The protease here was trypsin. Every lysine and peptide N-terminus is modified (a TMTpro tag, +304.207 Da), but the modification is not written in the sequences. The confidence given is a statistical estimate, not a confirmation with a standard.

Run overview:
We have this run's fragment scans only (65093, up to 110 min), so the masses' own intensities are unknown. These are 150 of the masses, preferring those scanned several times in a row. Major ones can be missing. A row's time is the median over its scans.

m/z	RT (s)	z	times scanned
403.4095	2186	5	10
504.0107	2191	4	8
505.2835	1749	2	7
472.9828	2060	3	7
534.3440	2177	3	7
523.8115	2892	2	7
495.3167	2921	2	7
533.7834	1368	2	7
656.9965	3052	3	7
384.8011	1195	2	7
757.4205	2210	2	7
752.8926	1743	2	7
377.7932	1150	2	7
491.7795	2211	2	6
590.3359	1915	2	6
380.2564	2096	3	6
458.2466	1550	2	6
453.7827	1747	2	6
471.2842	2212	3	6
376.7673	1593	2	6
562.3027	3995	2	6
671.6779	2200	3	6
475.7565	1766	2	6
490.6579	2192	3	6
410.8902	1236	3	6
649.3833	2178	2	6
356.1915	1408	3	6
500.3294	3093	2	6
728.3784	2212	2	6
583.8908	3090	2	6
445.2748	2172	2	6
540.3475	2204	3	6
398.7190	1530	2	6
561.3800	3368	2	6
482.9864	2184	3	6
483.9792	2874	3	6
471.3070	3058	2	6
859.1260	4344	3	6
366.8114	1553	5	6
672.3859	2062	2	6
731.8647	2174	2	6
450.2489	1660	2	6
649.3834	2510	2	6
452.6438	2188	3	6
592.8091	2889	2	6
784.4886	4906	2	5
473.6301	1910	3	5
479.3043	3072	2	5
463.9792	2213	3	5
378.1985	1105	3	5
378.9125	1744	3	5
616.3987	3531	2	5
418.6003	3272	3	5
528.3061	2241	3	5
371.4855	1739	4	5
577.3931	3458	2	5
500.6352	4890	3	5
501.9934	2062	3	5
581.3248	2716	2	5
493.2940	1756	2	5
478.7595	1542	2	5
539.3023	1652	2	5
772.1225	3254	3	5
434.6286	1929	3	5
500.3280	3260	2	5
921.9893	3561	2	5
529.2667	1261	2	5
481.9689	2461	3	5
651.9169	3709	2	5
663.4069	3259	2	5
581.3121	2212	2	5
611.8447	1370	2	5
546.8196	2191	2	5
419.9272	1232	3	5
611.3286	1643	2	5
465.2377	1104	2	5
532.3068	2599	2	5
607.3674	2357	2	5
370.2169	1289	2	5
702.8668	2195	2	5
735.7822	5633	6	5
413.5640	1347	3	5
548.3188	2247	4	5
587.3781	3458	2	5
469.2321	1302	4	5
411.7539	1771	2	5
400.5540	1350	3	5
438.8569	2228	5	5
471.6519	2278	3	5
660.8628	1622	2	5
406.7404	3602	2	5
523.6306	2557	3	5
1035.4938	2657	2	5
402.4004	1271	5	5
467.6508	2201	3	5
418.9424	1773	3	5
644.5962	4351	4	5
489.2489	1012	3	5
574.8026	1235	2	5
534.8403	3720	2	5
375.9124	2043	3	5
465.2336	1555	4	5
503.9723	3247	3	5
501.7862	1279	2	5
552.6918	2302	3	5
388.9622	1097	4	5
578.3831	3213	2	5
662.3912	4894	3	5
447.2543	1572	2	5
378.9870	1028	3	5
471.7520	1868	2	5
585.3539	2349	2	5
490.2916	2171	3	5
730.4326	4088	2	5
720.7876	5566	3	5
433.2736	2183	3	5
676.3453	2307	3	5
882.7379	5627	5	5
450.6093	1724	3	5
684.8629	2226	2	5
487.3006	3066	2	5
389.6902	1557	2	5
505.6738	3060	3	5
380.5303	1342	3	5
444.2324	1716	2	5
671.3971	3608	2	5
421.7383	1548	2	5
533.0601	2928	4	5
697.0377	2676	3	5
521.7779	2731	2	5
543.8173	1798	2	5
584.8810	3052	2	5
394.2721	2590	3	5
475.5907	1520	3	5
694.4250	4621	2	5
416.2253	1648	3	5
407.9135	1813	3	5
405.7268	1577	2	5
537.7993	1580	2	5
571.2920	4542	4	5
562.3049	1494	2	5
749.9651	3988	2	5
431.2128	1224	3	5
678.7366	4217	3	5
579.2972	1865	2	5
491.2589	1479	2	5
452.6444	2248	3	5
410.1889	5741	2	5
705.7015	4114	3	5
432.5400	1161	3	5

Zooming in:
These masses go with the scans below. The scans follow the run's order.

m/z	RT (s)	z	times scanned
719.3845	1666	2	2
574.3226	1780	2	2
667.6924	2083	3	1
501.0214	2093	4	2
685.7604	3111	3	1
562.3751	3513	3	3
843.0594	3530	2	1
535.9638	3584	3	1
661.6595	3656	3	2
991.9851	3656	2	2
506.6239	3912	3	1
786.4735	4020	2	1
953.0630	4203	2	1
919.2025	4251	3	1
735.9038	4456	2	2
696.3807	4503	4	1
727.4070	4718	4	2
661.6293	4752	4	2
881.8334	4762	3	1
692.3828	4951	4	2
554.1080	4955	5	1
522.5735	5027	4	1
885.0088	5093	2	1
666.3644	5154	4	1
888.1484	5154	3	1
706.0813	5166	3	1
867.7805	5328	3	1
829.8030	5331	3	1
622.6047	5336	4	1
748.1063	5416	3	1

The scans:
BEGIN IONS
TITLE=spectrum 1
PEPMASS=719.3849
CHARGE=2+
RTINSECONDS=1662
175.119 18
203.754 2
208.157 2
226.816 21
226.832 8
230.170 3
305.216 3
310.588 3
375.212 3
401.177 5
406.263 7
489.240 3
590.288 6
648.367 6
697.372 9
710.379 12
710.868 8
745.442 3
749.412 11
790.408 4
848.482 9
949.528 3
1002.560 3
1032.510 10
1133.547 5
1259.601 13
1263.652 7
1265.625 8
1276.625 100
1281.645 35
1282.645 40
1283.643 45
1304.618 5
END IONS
Ion assignments: 175.119 (y1) | 305.216 (tag ion) | 401.177 (y3-NH3) | 406.263 (b1) | 489.240 (y4) | 590.288 (y5) | 648.367 (b3) | 710.379 (parent-H2O^2) | 710.868 (parent-NH3^2) | 749.412 (b4) | 790.408 (y7) | 848.482 (b5) | 949.528 (b6) | 1002.560 (b7-H2O) | 1032.510 (y9) | 1263.652 (b9)
Proposed sequence: TNQTVTAQDR (confidence 0.99)

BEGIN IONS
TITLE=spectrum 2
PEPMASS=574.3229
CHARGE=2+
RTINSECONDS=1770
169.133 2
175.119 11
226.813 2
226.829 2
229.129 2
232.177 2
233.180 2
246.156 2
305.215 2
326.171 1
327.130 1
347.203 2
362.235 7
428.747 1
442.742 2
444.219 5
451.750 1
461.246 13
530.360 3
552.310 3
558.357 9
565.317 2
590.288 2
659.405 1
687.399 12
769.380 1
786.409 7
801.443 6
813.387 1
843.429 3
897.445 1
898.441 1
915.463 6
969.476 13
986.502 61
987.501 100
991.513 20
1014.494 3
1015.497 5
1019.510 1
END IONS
Ion assignments: 175.119 (y1) | 229.129 (y2-NH3) | 246.156 (y2) | 305.215 (tag ion) | 326.171 (int. PVE) | 347.203 (y3) | 362.235 (b1) | 444.219 (y4-NH3) | 461.246 (y4) | 530.360 (a3) | 558.357 (b3) | 565.317 (parent-H2O^2) | 590.288 (y5) | 659.405 (a4) | 687.399 (b4) | 769.380 (y7-NH3) | 786.409 (y7) | 801.443 (b5)
Proposed sequence: GPVENTAR (confidence 0.99)

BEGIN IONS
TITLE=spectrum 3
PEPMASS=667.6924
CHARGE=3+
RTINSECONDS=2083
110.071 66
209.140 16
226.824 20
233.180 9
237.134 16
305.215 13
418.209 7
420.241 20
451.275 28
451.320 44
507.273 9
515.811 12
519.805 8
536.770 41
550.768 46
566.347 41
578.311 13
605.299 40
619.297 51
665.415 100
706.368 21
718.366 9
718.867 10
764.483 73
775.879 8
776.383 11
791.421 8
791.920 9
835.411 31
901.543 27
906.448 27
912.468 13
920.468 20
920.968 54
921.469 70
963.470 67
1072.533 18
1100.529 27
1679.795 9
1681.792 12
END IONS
Ion assignments: 110.071 (imm(H)) | 209.140 (int. HV-CO) | 237.134 (int. HV) | 305.215 (tag ion) | 420.241 (b1) | 451.275 (y5^2) | 451.320 (y1) | 507.273 (b2) | 519.805 (y6^2) | 550.768 (b8^2) | 566.347 (y2) | 578.311 (b3) | 619.297 (b9^2) | 665.415 (y3) | 706.368 (b4) | 718.366 (b11^2) | 718.867 (b11^2 M+1) | 764.483 (y4) | 775.879 (b12^2) | 776.383 (b12^2 M+1) | 791.421 (y12^2) | 791.920 (y12^2 M+1) | 835.411 (b5) | 901.543 (y5) | 906.448 (b6) | 963.470 (b7) | 1072.533 (a8) | 1100.529 (b8)
Proposed sequence: DSAQEAGHHVVDK (confidence 0.99)

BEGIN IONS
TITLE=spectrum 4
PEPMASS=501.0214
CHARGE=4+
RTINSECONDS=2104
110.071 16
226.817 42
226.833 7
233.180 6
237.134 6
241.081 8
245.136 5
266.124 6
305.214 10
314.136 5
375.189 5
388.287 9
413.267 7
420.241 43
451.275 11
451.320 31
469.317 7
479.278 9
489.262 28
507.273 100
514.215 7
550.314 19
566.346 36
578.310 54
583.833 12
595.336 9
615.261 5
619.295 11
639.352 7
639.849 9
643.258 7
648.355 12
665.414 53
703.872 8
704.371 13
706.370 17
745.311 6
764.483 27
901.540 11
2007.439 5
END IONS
The same neutral mass as scan 3, at another charge and at about the same time. Shared peaks include scan 3's b4, b9^2, y1, y2, y3, y4, y5 and y5^2.
Ion assignments: 110.071 (imm(H)) | 237.134 (int. HV) | 266.124 (int. AGH) | 305.214 (tag ion) | 420.241 (b1) | 451.275 (y5^2) | 451.320 (y1) | 479.278 (a2) | 489.262 (b2-H2O) | 507.273 (b2) | 550.314 (a3) | 566.346 (y2) | 578.310 (b3) | 583.833 (y8^2) | 619.295 (b9^2) | 639.352 (y9-H2O^2) | 639.849 (y9-H2O^2 M+1) | 648.355 (y9^2) | 665.414 (y3) | 703.872 (y10-NH3^2) | 704.371 (y10-NH3^2 M+1) | 706.370 (b4) | 764.483 (y4) | 901.540 (y5)
Proposed sequence: DSAQEAGHHVVDK (confidence 0.99)

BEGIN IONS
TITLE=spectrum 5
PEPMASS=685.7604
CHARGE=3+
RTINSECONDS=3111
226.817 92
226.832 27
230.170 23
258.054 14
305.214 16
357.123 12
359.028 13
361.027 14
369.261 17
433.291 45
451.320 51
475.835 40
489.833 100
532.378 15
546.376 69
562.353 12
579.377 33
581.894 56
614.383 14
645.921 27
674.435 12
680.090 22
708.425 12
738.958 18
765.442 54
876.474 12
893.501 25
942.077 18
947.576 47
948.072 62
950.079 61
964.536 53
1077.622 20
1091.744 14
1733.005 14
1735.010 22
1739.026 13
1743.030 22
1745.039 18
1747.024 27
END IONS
Ion assignments: 305.214 (tag ion) | 369.261 (b1^2) | 433.291 (b2^2) | 451.320 (y1) | 489.833 (b3^2) | 546.376 (b4^2) | 562.353 (y2-NH3) | 579.377 (y2) | 581.894 (b5^2) | 645.921 (b6^2) | 674.435 (b7^2) | 680.090 (parent-NH3^3) | 708.425 (y3) | 738.958 (b8^2) | 765.442 (y4) | 876.474 (y5-NH3) | 893.501 (y5) | 964.536 (y6) | 1077.622 (y7) | 1091.744 (b4)
Proposed sequence: KQLIAQGEQK (confidence 0.99)

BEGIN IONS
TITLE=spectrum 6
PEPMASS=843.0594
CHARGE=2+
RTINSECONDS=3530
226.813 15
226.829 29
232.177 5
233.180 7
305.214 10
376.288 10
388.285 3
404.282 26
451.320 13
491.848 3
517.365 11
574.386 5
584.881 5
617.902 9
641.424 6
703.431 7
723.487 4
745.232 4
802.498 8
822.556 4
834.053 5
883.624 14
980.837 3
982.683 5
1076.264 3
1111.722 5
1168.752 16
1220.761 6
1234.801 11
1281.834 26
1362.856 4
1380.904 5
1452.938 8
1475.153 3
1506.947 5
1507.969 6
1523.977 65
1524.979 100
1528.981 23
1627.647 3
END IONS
Ion assignments: 305.214 (tag ion) | 376.288 (a1) | 404.282 (b1) | 451.320 (y1) | 517.365 (b2) | 574.386 (b3) | 584.881 (y5^2) | 617.902 (b6^2) | 641.424 (y6^2) | 703.431 (b4) | 802.498 (b5) | 834.053 (parent-H2O^2) | 883.624 (y2) | 982.683 (y3) | 1111.722 (y4) | 1168.752 (y5) | 1234.801 (b6) | 1281.834 (y6)
Proposed sequence: VLGEVKK (confidence 0.99)

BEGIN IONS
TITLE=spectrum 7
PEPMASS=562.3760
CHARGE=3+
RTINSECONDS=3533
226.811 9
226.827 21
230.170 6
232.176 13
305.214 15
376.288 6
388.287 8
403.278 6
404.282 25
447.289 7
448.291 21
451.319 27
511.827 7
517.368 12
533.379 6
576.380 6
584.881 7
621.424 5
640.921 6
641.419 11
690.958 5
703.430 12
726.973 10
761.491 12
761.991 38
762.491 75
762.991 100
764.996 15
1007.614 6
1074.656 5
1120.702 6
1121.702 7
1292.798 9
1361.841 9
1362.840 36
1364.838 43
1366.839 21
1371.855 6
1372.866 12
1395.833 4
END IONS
The same neutral mass as scan 6, at another charge and at about the same time. Recurring here: that scan's b1, b2, b4, y1, y5^2 and y6^2.
Ion assignments: 305.214 (tag ion) | 376.288 (a1) | 404.282 (b1) | 451.319 (y1) | 517.368 (b2) | 584.881 (y5^2) | 641.419 (y6^2) | 703.430 (b4)
Proposed sequence: VLGEVKK (confidence 0.75) or VLKDLGK (confidence 0.20)
The fragments do not clearly separate these candidates.

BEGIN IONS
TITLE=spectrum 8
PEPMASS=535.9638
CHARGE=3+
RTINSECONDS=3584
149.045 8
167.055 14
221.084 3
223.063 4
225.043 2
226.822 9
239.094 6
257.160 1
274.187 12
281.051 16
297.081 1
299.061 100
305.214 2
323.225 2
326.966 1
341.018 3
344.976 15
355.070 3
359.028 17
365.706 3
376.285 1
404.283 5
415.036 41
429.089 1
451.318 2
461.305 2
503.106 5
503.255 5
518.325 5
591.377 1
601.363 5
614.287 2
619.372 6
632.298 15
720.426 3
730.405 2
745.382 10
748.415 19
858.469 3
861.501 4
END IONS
Ion assignments: 257.160 (y2-NH3) | 274.187 (y2) | 305.214 (tag ion) | 376.285 (a1) | 404.283 (b1) | 461.305 (b2) | 503.255 (y4) | 518.325 (b3) | 591.377 (a4) | 601.363 (b4-H2O) | 614.287 (y5-H2O) | 619.372 (b4) | 632.298 (y5) | 730.405 (b5-H2O) | 745.382 (y6) | 748.415 (b5) | 858.469 (y7) | 861.501 (b6)
Proposed sequence: VGGTELIENDVR (confidence 0.99)

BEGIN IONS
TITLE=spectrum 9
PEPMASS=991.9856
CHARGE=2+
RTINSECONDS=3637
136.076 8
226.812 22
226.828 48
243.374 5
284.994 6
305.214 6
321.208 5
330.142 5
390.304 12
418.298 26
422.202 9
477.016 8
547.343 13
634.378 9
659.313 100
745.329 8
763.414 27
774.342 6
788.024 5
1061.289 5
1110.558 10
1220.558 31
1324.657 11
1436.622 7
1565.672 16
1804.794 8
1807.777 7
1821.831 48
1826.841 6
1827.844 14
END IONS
Ion assignments: 136.076 (imm(Y)) | 305.214 (tag ion) | 390.304 (a1) | 418.298 (b1) | 422.202 (y3-NH3) | 547.343 (b2) | 634.378 (b3) | 659.313 (y5) | 763.414 (b4) | 774.342 (y6) | 1110.558 (b7) | 1220.558 (y10) | 1324.657 (b9) | 1436.622 (y12) | 1565.672 (y13)
Proposed sequence: IESEPSYVDGYYTR (confidence 0.99)

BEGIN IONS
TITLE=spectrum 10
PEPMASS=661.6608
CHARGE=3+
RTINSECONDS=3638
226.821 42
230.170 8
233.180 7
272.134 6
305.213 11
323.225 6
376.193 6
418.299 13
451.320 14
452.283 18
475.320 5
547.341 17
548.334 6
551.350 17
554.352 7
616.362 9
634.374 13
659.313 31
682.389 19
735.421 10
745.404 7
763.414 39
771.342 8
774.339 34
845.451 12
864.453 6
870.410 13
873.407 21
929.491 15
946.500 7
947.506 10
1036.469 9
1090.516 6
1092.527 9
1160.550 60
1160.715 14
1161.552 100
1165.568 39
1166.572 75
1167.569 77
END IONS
The same neutral mass as scan 9, in a different charge state and at about the same time. Recurring here: scan 9's b1, b2, b3, b4, y5 and y6.
Ion assignments: 305.213 (tag ion) | 418.299 (b1) | 547.341 (b2) | 616.362 (b3-H2O) | 634.374 (b3) | 659.313 (y5) | 735.421 (a4) | 745.404 (b4-H2O) | 763.414 (b4) | 774.339 (y6) | 873.407 (y7) | 929.491 (b6-H2O) | 947.506 (b6) | 1036.469 (y8)
Proposed sequence: IESEPSYVDGYYTR (confidence 0.99)
Likely interfering peptide: FVMYTSNR (2+, m/z 661.35): 376.193 (y3) | 551.350 (b2) | 682.389 (b3) | 771.342 (y6) | 845.451 (b4) | 870.410 (y7) | 946.500 (b5)

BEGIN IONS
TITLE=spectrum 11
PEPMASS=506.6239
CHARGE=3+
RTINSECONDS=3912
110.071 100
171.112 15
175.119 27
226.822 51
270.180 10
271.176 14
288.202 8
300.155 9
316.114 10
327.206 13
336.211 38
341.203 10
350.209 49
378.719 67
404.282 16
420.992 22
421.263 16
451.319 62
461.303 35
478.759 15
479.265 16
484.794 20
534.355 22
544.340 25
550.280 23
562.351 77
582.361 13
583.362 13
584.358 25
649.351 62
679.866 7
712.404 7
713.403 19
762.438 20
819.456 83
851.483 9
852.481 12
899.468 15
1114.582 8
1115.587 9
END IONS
Ion assignments: 110.071 (imm(H)) | 171.112 (int. GI) | 175.119 (y1) | 270.180 (int. GIV) | 271.176 (y2-NH3) | 288.202 (y2) | 341.203 (b4-H2O^2) | 350.209 (b4^2) | 378.719 (b5^2) | 404.282 (b1) | 461.303 (b2) | 478.759 (y8^2) | 479.265 (y8^2 M+1) | 484.794 (b7^2) | 534.355 (a3) | 544.340 (b3-H2O) | 550.280 (y4) | 562.351 (b3) | 649.351 (y5) | 762.438 (y6) | 819.456 (y7) | 1114.582 (y10) | 1115.587 (y10 M+1)
Proposed sequence: VGTHGIVMMIR (confidence 0.99)

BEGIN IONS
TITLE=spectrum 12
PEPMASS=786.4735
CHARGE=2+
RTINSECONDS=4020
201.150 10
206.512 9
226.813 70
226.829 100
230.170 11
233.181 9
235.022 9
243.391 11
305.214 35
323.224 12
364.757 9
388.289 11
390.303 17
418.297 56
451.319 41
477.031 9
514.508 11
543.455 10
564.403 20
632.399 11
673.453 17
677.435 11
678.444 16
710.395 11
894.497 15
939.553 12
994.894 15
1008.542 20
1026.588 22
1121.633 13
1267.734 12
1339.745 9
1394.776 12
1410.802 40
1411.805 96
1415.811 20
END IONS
Ion assignments: 305.214 (tag ion) | 390.303 (a1) | 418.297 (b1) | 451.319 (y1) | 564.403 (y2) | 678.444 (y3) | 894.497 (b6) | 939.553 (y6) | 1008.542 (b7) | 1026.588 (y7) | 1121.633 (b8)
Proposed sequence: IQSGGFNLK (confidence 0.99)

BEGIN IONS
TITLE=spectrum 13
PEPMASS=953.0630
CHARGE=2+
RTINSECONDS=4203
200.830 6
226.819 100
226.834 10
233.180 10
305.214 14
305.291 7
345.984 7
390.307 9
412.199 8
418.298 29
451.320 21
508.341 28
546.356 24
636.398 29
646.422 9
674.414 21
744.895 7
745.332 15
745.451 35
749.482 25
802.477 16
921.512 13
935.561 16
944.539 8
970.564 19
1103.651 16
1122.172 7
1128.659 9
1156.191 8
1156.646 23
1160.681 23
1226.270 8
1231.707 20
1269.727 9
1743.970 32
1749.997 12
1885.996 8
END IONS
Ion assignments: 305.214 (tag ion) | 390.307 (a1) | 412.199 (int. GPAW) | 418.298 (b1) | 451.320 (y1) | 508.341 (y2) | 546.356 (b2) | 636.398 (y3) | 646.422 (a3) | 674.414 (b3) | 745.451 (b4) | 749.482 (y4) | 802.477 (b5) | 935.561 (y5) | 970.564 (b7) | 1103.651 (y7) | 1156.646 (b8) | 1160.681 (y8) | 1231.707 (y9) | 1269.727 (b9)
Proposed sequence: LQQAGPAWIQGK (confidence 0.99)

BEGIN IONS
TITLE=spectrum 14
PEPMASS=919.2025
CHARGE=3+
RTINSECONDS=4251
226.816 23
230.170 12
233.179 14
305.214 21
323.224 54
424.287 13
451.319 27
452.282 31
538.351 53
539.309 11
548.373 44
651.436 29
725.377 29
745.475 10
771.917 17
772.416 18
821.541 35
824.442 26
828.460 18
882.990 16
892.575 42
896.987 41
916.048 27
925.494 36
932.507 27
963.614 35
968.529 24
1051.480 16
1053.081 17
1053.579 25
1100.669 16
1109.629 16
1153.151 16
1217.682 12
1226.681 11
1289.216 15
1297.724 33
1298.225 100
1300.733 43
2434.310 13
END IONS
Ion assignments: 305.214 (tag ion) | 451.319 (y1) | 548.373 (y2) | 745.475 (b5)
Proposed sequence: GLGRGLGSLLGGPAPEQTPAAPK via the M+3 peak (confidence 0.45) or GLGRGLGSLLGGPAPEQ(deam)TPAAPK via the M+2 peak (confidence 0.15) or LGSDTFNAPELSSLVLRSLK (confidence 0.05)

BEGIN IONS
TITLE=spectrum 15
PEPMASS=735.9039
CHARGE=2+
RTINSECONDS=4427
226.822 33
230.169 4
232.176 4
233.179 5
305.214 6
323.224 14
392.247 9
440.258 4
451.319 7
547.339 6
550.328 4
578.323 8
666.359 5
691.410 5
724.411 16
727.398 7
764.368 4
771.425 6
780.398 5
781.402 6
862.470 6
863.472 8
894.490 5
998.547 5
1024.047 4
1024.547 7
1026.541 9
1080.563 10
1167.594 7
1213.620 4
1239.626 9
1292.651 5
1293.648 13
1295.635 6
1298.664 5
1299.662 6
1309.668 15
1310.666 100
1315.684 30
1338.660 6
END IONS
Ion assignments: 305.214 (tag ion) | 392.247 (b1) | 550.328 (a2) | 578.323 (b2) | 666.359 (y6) | 691.410 (b3) | 727.398 (parent-NH3^2) | 780.398 (y7) | 862.470 (b5)
Proposed sequence: SWINGYLSAR (confidence 0.90)

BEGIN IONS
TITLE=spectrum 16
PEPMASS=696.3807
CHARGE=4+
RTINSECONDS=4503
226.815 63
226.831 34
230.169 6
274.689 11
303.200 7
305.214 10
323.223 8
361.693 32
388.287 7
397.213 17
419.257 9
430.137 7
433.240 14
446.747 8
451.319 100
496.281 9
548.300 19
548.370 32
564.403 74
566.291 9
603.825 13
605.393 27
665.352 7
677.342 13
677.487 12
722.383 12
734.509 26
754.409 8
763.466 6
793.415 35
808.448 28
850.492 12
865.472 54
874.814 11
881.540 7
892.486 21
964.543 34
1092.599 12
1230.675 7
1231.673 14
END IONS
Ion assignments: 274.689 (y2^2) | 303.200 (y3^2) | 305.214 (tag ion) | 419.257 (b1) | 451.319 (y1) | 548.370 (y2) | 566.291 (b2) | 605.393 (y3) | 665.352 (b3) | 722.383 (b4) | 754.409 (y13^2) | 763.466 (y5) | 793.415 (b5) | 850.492 (y6) | 892.486 (b6)
Proposed sequence: NM(ox)VGAVVGVQPFGGEGLSGTGPK (confidence 0.99)

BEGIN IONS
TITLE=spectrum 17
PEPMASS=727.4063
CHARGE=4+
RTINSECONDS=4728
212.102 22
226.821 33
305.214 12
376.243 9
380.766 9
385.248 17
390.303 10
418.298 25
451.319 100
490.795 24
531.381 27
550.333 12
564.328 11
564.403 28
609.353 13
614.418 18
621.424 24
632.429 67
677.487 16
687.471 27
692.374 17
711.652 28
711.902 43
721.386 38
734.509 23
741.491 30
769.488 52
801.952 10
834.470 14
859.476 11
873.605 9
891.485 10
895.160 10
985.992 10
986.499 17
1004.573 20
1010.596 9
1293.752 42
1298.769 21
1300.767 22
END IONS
Ion assignments: none made
Proposed sequence: unidentified
Several fragments fit a peptide of similar m/z: GLMDIGIK (2+, m/z 727.95): 451.319 (y1) | 564.403 (y2) | 621.424 (y3) | 721.386 (b4) | 734.509 (y4) | 834.470 (b5) | 1004.573 (b7)

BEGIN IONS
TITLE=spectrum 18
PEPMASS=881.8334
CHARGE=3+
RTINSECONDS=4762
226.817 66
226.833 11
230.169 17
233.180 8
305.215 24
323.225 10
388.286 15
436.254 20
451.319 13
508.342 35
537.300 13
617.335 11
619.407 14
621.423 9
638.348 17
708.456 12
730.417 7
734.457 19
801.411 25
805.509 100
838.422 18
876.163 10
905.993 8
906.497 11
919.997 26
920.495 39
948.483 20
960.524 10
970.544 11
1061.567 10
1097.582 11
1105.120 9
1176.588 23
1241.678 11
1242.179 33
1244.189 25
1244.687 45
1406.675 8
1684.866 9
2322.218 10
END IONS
Ion assignments: 305.215 (tag ion) | 436.254 (b1) | 451.319 (y1) | 508.342 (y2) | 537.300 (b2) | 619.407 (y6^2) | 621.423 (y3) | 638.348 (b3) | 708.456 (y4) | 734.457 (y8^2) | 801.411 (b4) | 805.509 (y5) | 876.163 (parent-NH3^3) | 919.997 (b10^2) | 920.495 (b10^2 M+1) | 948.483 (b5) | 1061.567 (b6) | 1176.588 (b7) | 1406.675 (b9)
Proposed sequence: MTTYFLDTEKPSLGK (confidence 0.99)

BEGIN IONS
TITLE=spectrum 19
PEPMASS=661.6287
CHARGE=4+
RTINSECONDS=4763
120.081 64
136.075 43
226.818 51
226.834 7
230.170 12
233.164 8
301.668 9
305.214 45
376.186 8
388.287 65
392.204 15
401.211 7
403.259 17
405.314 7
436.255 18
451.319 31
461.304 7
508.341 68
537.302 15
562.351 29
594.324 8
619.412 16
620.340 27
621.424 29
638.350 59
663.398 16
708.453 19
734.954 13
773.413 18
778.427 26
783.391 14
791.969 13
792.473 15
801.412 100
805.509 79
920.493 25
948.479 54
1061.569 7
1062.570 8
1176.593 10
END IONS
Same neutral mass as scan 18, in a different charge state and at about the same time. The peaks in common include that scan's b6, b7, y1, y2, y3, y4, y5 and y6^2.
Ion assignments: 120.081 (imm(F)) | 136.075 (imm(Y)) | 305.214 (tag ion) | 376.186 (int. FLD) | 403.259 (y5^2) | 436.255 (b1) | 451.319 (y1) | 508.341 (y2) | 537.302 (b2) | 562.351 (int. EK) | 619.412 (y6^2) | 620.340 (b3-H2O) | 621.424 (y3) | 638.350 (b3) | 663.398 (int. TEK) | 708.453 (y4) | 773.413 (a4) | 778.427 (int. DTEK) | 791.969 (y9^2) | 792.473 (y9^2 M+1) | 801.412 (b4) | 805.509 (y5) | 948.479 (b5) | 1061.569 (b6) | 1062.570 (b6 M+1) | 1176.593 (b7)
Proposed sequence: MTTYFLDTEKPSLGK (confidence 0.99)

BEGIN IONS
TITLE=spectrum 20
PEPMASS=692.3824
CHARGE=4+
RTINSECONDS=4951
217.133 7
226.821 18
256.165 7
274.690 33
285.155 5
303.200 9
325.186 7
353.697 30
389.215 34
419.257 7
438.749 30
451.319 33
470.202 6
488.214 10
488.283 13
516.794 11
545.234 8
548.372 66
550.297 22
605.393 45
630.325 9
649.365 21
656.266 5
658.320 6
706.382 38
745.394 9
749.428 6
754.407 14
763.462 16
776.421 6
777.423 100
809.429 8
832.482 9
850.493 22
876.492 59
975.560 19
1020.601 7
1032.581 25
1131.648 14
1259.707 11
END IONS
Relative to scan 16, this peptide measures about 15.99 Da lighter. The peaks in common include scan 16's y1, y2, y2^2, y3, y3^2, y5, y6 and y13^2. Shifted by that mass: that scan's b2 to 550.297, b3 to 649.365, b4 to 706.382, b5 to 777.423, b6 to 876.492.
Ion assignments: 256.165 (int. VVG) | 274.690 (y2^2) | 285.155 (int. GVQ) | 303.200 (y3^2) | 325.186 (int. VQP) | 419.257 (b1) | 451.319 (y1) | 488.214 (int. PFGGE) | 545.234 (int. PFGGEG) | 548.372 (y2) | 550.297 (b2) | 605.393 (y3) | 649.365 (b3) | 706.382 (b4) | 745.394 (y13-H2O^2) | 749.428 (a5) | 754.407 (y13^2) | 763.462 (y5) | 777.423 (b5) | 809.429 (y14-H2O^2) | 832.482 (y6-H2O) | 850.493 (y6) | 876.492 (b6) | 975.560 (b7) | 1020.601 (y8) | 1032.581 (b8) | 1131.648 (b9) | 1259.707 (b10)
Proposed sequence: NMVGAVVGVQPFGGEGLSGTGPK (confidence 0.99)

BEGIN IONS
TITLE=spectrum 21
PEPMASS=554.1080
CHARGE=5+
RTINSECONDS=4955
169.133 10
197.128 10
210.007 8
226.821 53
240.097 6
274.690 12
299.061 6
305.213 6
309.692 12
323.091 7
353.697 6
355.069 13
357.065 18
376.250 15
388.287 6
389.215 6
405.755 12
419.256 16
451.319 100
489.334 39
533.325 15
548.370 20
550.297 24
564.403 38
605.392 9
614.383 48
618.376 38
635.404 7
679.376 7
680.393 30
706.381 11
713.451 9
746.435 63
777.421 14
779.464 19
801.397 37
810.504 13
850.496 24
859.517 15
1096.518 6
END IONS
Same neutral mass as scan 20, in a different charge state and at about the same time. Shared peaks include scan 20's b2, b4, b5, y1, y2, y2^2, y3 and y6.
Ion assignments: 274.690 (y2^2) | 305.213 (tag ion) | 419.256 (b1) | 451.319 (y1) | 548.370 (y2) | 550.297 (b2) | 605.392 (y3) | 706.381 (b4) | 746.435 (y5-NH3) | 777.421 (b5) | 850.496 (y6)
Proposed sequence: NMVGAVVGVQPFGGEGLSGTGPK (confidence 0.90)
Likely interfering peptide: LDFVAPVYK (3+, m/z 554.00): 533.325 (b2) | 614.383 (y2) | 680.393 (b3) | 713.451 (y3) | 779.464 (b4) | 810.504 (y4)

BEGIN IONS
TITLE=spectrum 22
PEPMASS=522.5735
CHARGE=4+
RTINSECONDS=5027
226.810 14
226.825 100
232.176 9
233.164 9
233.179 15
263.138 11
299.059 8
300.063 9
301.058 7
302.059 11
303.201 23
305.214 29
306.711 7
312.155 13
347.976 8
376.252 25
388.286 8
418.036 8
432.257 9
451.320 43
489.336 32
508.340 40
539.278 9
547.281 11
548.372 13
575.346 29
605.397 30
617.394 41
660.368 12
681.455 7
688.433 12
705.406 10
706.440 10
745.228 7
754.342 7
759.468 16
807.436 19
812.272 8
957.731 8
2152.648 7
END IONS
Ion assignments: 303.201 (y3^2) | 305.214 (tag ion) | 312.155 (int. PVD) | 376.252 (b1) | 451.320 (y1) | 489.336 (b2) | 508.340 (y2) | 539.278 (int. PVDVGA) | 605.397 (y3) | 617.394 (b3) | 688.433 (y4-H2O) | 706.440 (y4)
Proposed sequence: AIQPVDVGAILTPGK (confidence 0.99)
Likely interfering peptide: VGNLAFLDVTGR (3+, m/z 522.64): 432.257 (y4) | 547.281 (y5) | 575.346 (b3) | 660.368 (y6) | 759.468 (b5) | 807.436 (y7)

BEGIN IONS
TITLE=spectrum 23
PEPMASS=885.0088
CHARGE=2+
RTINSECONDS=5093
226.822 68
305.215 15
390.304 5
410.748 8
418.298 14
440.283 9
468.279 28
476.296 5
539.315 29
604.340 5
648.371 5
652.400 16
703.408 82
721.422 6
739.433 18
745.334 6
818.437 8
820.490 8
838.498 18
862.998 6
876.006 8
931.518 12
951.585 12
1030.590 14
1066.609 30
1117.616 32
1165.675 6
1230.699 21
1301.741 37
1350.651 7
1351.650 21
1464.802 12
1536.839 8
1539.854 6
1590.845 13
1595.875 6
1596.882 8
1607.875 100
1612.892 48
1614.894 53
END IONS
Ion assignments: 305.215 (tag ion) | 440.283 (a1) | 468.279 (b1) | 539.315 (b2) | 604.340 (y5) | 652.400 (b3) | 703.408 (y6) | 721.422 (b4-H2O) | 739.433 (b4) | 818.437 (y7) | 820.490 (b5-H2O) | 838.498 (b5) | 876.006 (parent-H2O^2) | 931.518 (y8) | 951.585 (b6) | 1030.590 (y9) | 1066.609 (b7) | 1117.616 (y10) | 1165.675 (b8) | 1230.699 (y11) | 1301.741 (y12) | 1464.802 (b11-NH3)
Proposed sequence: YALSVIDVTNTLR (confidence 0.99)

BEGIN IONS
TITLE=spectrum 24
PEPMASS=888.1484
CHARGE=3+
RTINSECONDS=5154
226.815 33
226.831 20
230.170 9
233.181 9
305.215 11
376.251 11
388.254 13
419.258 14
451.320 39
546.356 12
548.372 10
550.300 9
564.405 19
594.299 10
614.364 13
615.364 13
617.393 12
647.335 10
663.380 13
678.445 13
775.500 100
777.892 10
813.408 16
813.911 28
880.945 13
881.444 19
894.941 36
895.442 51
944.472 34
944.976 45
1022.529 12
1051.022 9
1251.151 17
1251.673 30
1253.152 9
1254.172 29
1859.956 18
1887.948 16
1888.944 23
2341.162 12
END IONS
Ion assignments: 305.215 (tag ion) | 388.254 (y4^2) | 419.258 (b1) | 451.320 (y1) | 550.300 (b2) | 564.405 (y2) | 647.335 (b8^2) | 663.380 (b3) | 678.445 (y3) | 775.500 (y4) | 777.892 (b10^2) | 813.408 (b11^2) | 813.911 (b11^2 M+1) | 894.941 (b12^2) | 895.442 (b12^2 M+1) | 944.472 (b13^2) | 944.976 (b13^2 M+1) | 1022.529 (b6) | 1859.956 (a13) | 1887.948 (b13) | 1888.944 (b13 M+1)
Proposed sequence: NMLMLDRDFNAYVPNLK (confidence 0.99)

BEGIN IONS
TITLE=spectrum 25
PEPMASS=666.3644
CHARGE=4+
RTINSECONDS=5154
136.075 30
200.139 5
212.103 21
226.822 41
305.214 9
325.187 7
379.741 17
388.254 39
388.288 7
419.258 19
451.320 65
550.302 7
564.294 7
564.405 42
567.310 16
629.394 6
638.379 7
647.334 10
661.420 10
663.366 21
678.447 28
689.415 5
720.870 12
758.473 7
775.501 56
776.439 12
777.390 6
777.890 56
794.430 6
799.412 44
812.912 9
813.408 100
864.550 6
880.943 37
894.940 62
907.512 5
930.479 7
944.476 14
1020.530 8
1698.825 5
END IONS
The same neutral mass as scan 24, in a different charge state and at about the same time. The peaks in common include scan 24's b11^2, b12^2, b13^2, y1, y2, y3, y4 and y4^2.
Ion assignments: 136.075 (imm(Y)) | 212.103 (int. PN) | 305.214 (tag ion) | 325.187 (int. PNL) | 379.741 (y4-NH3^2) | 388.254 (y4^2) | 419.258 (b1) | 451.320 (y1) | 550.302 (b2) | 564.405 (y2) | 647.334 (b8^2) | 661.420 (y3-NH3) | 678.447 (y3) | 720.870 (b9^2) | 758.473 (y4-NH3) | 775.501 (y4) | 777.390 (b4-NH3) | 777.890 (b10^2) | 794.430 (b4) | 813.408 (b11^2) | 894.940 (b12^2) | 907.512 (b5) | 944.476 (b13^2)
Proposed sequence: NMLMLDRDFNAYVPNLK (confidence 0.99)

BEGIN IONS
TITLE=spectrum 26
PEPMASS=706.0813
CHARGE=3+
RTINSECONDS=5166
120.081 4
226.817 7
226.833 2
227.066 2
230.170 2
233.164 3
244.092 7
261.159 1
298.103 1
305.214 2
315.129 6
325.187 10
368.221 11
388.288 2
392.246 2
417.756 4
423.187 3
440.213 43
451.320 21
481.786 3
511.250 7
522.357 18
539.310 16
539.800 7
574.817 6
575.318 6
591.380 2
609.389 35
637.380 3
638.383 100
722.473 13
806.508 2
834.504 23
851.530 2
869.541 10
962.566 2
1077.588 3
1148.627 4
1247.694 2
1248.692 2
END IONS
Ion assignments: 120.081 (imm(F)) | 233.164 (int. FL-CO) | 244.092 (int. QD) | 261.159 (int. FL) | 305.214 (tag ion) | 315.129 (int. QDA) | 325.187 (int. PVQ) | 392.246 (b1) | 440.213 (int. PVQD) | 451.320 (y1) | 511.250 (int. PVQDA) | 522.357 (y2) | 539.310 (b2) | 591.380 (y3-H2O) | 609.389 (y3) | 638.383 (b3) | 722.473 (y4) | 806.508 (a5) | 834.504 (b5) | 851.530 (y5-H2O) | 869.541 (y5) | 962.566 (b6) | 1077.588 (b7) | 1148.627 (b8) | 1247.694 (b9) | 1248.692 (b9 M+1)
Proposed sequence: SFVPVQDAVFLSAK (confidence 0.99)

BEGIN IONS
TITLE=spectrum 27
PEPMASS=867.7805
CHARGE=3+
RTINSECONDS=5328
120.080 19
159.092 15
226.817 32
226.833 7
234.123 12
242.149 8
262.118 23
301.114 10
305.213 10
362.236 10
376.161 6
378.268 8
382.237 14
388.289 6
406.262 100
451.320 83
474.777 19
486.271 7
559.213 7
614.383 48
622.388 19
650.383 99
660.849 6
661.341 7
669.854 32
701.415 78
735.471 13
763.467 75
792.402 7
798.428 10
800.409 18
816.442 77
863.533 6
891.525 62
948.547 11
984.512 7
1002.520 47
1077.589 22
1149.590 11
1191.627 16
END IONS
Ion assignments: 120.080 (imm(F)) | 159.092 (imm(W)) | 234.123 (int. NF-CO) | 242.149 (int. LQ) | 262.118 (int. NF) | 301.114 (int. GEN) | 305.213 (tag ion) | 376.161 (int. NFN) | 378.268 (a1) | 406.262 (b1) | 451.320 (y1) | 486.271 (int. PFLQ) | 614.383 (y2) | 622.388 (a3) | 650.383 (b3) | 701.415 (y3) | 735.471 (a4) | 763.467 (b4) | 798.428 (y4-H2O) | 816.442 (y4) | 863.533 (a5) | 891.525 (b5) | 948.547 (b6) | 984.512 (y5-H2O) | 1002.520 (y5) | 1077.589 (b7) | 1149.590 (y6) | 1191.627 (b8)
Proposed sequence: TPFLQGENFNFWDSYK (confidence 0.99)

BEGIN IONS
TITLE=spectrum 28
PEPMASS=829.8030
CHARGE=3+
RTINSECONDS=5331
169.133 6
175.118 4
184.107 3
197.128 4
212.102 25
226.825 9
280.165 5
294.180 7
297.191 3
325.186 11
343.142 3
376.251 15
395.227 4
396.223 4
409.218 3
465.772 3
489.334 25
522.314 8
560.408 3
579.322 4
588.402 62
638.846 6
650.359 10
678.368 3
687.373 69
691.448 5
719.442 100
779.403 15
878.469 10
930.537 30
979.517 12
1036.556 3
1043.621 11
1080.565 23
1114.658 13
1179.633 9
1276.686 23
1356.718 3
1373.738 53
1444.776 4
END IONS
Ion assignments: 169.133 (int. PV-CO) | 175.118 (y1) | 184.107 (int. PN-CO) | 197.128 (int. PV) | 212.102 (int. PN) | 294.180 (int. PPV) | 325.186 (int. PNL) | 343.142 (int. MPN) | 376.251 (b1) | 395.227 (int. PPVT) | 396.223 (int. PNLA) | 409.218 (y3) | 489.334 (b2) | 560.408 (a3) | 579.322 (y5) | 588.402 (b3) | 638.846 (y12^2) | 650.359 (y6) | 678.368 (y13-H2O^2) | 687.373 (y13^2) | 691.448 (a4) | 719.442 (b4) | 779.403 (y7) | 878.469 (y8) | 930.537 (b6) | 979.517 (y9) | 1043.621 (b7) | 1080.565 (y10) | 1114.658 (b8) | 1179.633 (y11) | 1276.686 (y12) | 1356.718 (y13-NH3) | 1373.738 (y13) | 1444.776 (y14)
Proposed sequence: AIVMPNLAPPVTTVEAAVAYR (confidence 0.99)

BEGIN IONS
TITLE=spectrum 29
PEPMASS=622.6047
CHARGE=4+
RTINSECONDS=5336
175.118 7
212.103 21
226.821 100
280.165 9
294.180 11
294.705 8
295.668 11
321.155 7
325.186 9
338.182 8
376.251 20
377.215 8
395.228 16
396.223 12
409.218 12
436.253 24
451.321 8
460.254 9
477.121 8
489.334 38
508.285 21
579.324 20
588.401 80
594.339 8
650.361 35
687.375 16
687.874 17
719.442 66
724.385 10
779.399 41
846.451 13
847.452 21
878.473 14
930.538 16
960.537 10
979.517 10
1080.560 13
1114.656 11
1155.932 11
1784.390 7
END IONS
Same neutral mass as scan 28, in a different charge state and at about the same time. The peaks in common include that scan's y3, y5, y6, y7, y8, y9, y10 and y13^2.
Ion assignments: 175.118 (y1) | 212.103 (int. PN) | 294.180 (int. PPV) | 321.155 (y2-NH3) | 325.186 (int. PNL) | 338.182 (y2) | 376.251 (b1) | 395.228 (int. PPVT) | 396.223 (int. PNLA) | 409.218 (y3) | 489.334 (b2) | 508.285 (y4) | 579.324 (y5) | 588.401 (b3) | 650.361 (y6) | 687.375 (y13^2) | 687.874 (y13^2 M+1) | 719.442 (b4) | 779.399 (y7) | 878.473 (y8) | 930.538 (b6) | 979.517 (y9) | 1080.560 (y10) | 1114.656 (b8)
Proposed sequence: AIVMPNLAPPVTTVEAAVAYR (confidence 0.99)

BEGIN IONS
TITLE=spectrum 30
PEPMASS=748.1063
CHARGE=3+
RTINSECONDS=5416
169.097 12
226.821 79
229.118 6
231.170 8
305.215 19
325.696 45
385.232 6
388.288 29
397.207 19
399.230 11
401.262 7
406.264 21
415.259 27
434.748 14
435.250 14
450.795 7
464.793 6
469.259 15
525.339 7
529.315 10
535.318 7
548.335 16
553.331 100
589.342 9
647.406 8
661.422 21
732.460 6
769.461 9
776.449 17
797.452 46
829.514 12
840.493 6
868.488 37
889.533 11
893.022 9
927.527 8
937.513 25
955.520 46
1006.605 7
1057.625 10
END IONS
Ion assignments: 231.170 (y2) | 305.215 (tag ion) | 397.207 (int. PALD) | 406.264 (b1) | 525.339 (a2) | 535.318 (b2-H2O) | 553.331 (b2) | 647.406 (int. DKV) | 661.422 (int. LDK) | 732.460 (int. ALDK) | 769.461 (a4) | 776.449 (int. DKVE) | 797.452 (b4) | 829.514 (int. PALDK) | 840.493 (a5) | 868.488 (b5) | 927.527 (a6) | 937.513 (b6-H2O) | 955.520 (b6) | 1006.605 (y6)
Proposed sequence: TFPFASPALDKVEIV (confidence 0.75) or TFPFASPALDKVELV (confidence 0.25)
Mass alone cannot separate the I and L versions.

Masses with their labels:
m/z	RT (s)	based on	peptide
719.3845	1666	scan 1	TNQTVTAQDR
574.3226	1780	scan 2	GPVENTAR
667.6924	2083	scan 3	DSAQEAGHHVVDK
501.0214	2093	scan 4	DSAQEAGHHVVDK
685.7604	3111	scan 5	KQLIAQGEQK
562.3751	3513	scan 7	VLGEVKK (uncertain)
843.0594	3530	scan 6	VLGEVKK
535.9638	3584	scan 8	VGGTELIENDVR
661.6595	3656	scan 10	IESEPSYVDGYYTR
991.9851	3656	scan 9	IESEPSYVDGYYTR
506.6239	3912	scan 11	VGTHGIVMMIR
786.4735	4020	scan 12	IQSGGFNLK
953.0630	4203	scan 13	LQQAGPAWIQGK
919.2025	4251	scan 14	GLGRGLGSLLGGPAPEQTPAAPK via the M+3 peak (only a guess)
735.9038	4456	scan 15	SWINGYLSAR
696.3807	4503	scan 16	NM(ox)VGAVVGVQPFGGEGLSGTGPK
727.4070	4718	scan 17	unassigned
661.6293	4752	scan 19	MTTYFLDTEKPSLGK
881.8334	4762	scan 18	MTTYFLDTEKPSLGK
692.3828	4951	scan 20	NMVGAVVGVQPFGGEGLSGTGPK
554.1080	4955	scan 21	NMVGAVVGVQPFGGEGLSGTGPK
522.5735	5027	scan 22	AIQPVDVGAILTPGK
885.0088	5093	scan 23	YALSVIDVTNTLR
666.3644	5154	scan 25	NMLMLDRDFNAYVPNLK
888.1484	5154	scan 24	NMLMLDRDFNAYVPNLK
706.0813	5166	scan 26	SFVPVQDAVFLSAK
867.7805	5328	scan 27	TPFLQGENFNFWDSYK
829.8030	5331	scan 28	AIVMPNLAPPVTTVEAAVAYR
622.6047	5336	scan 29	AIVMPNLAPPVTTVEAAVAYR
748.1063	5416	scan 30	TFPFASPALDKVEIV (I or L uncertain)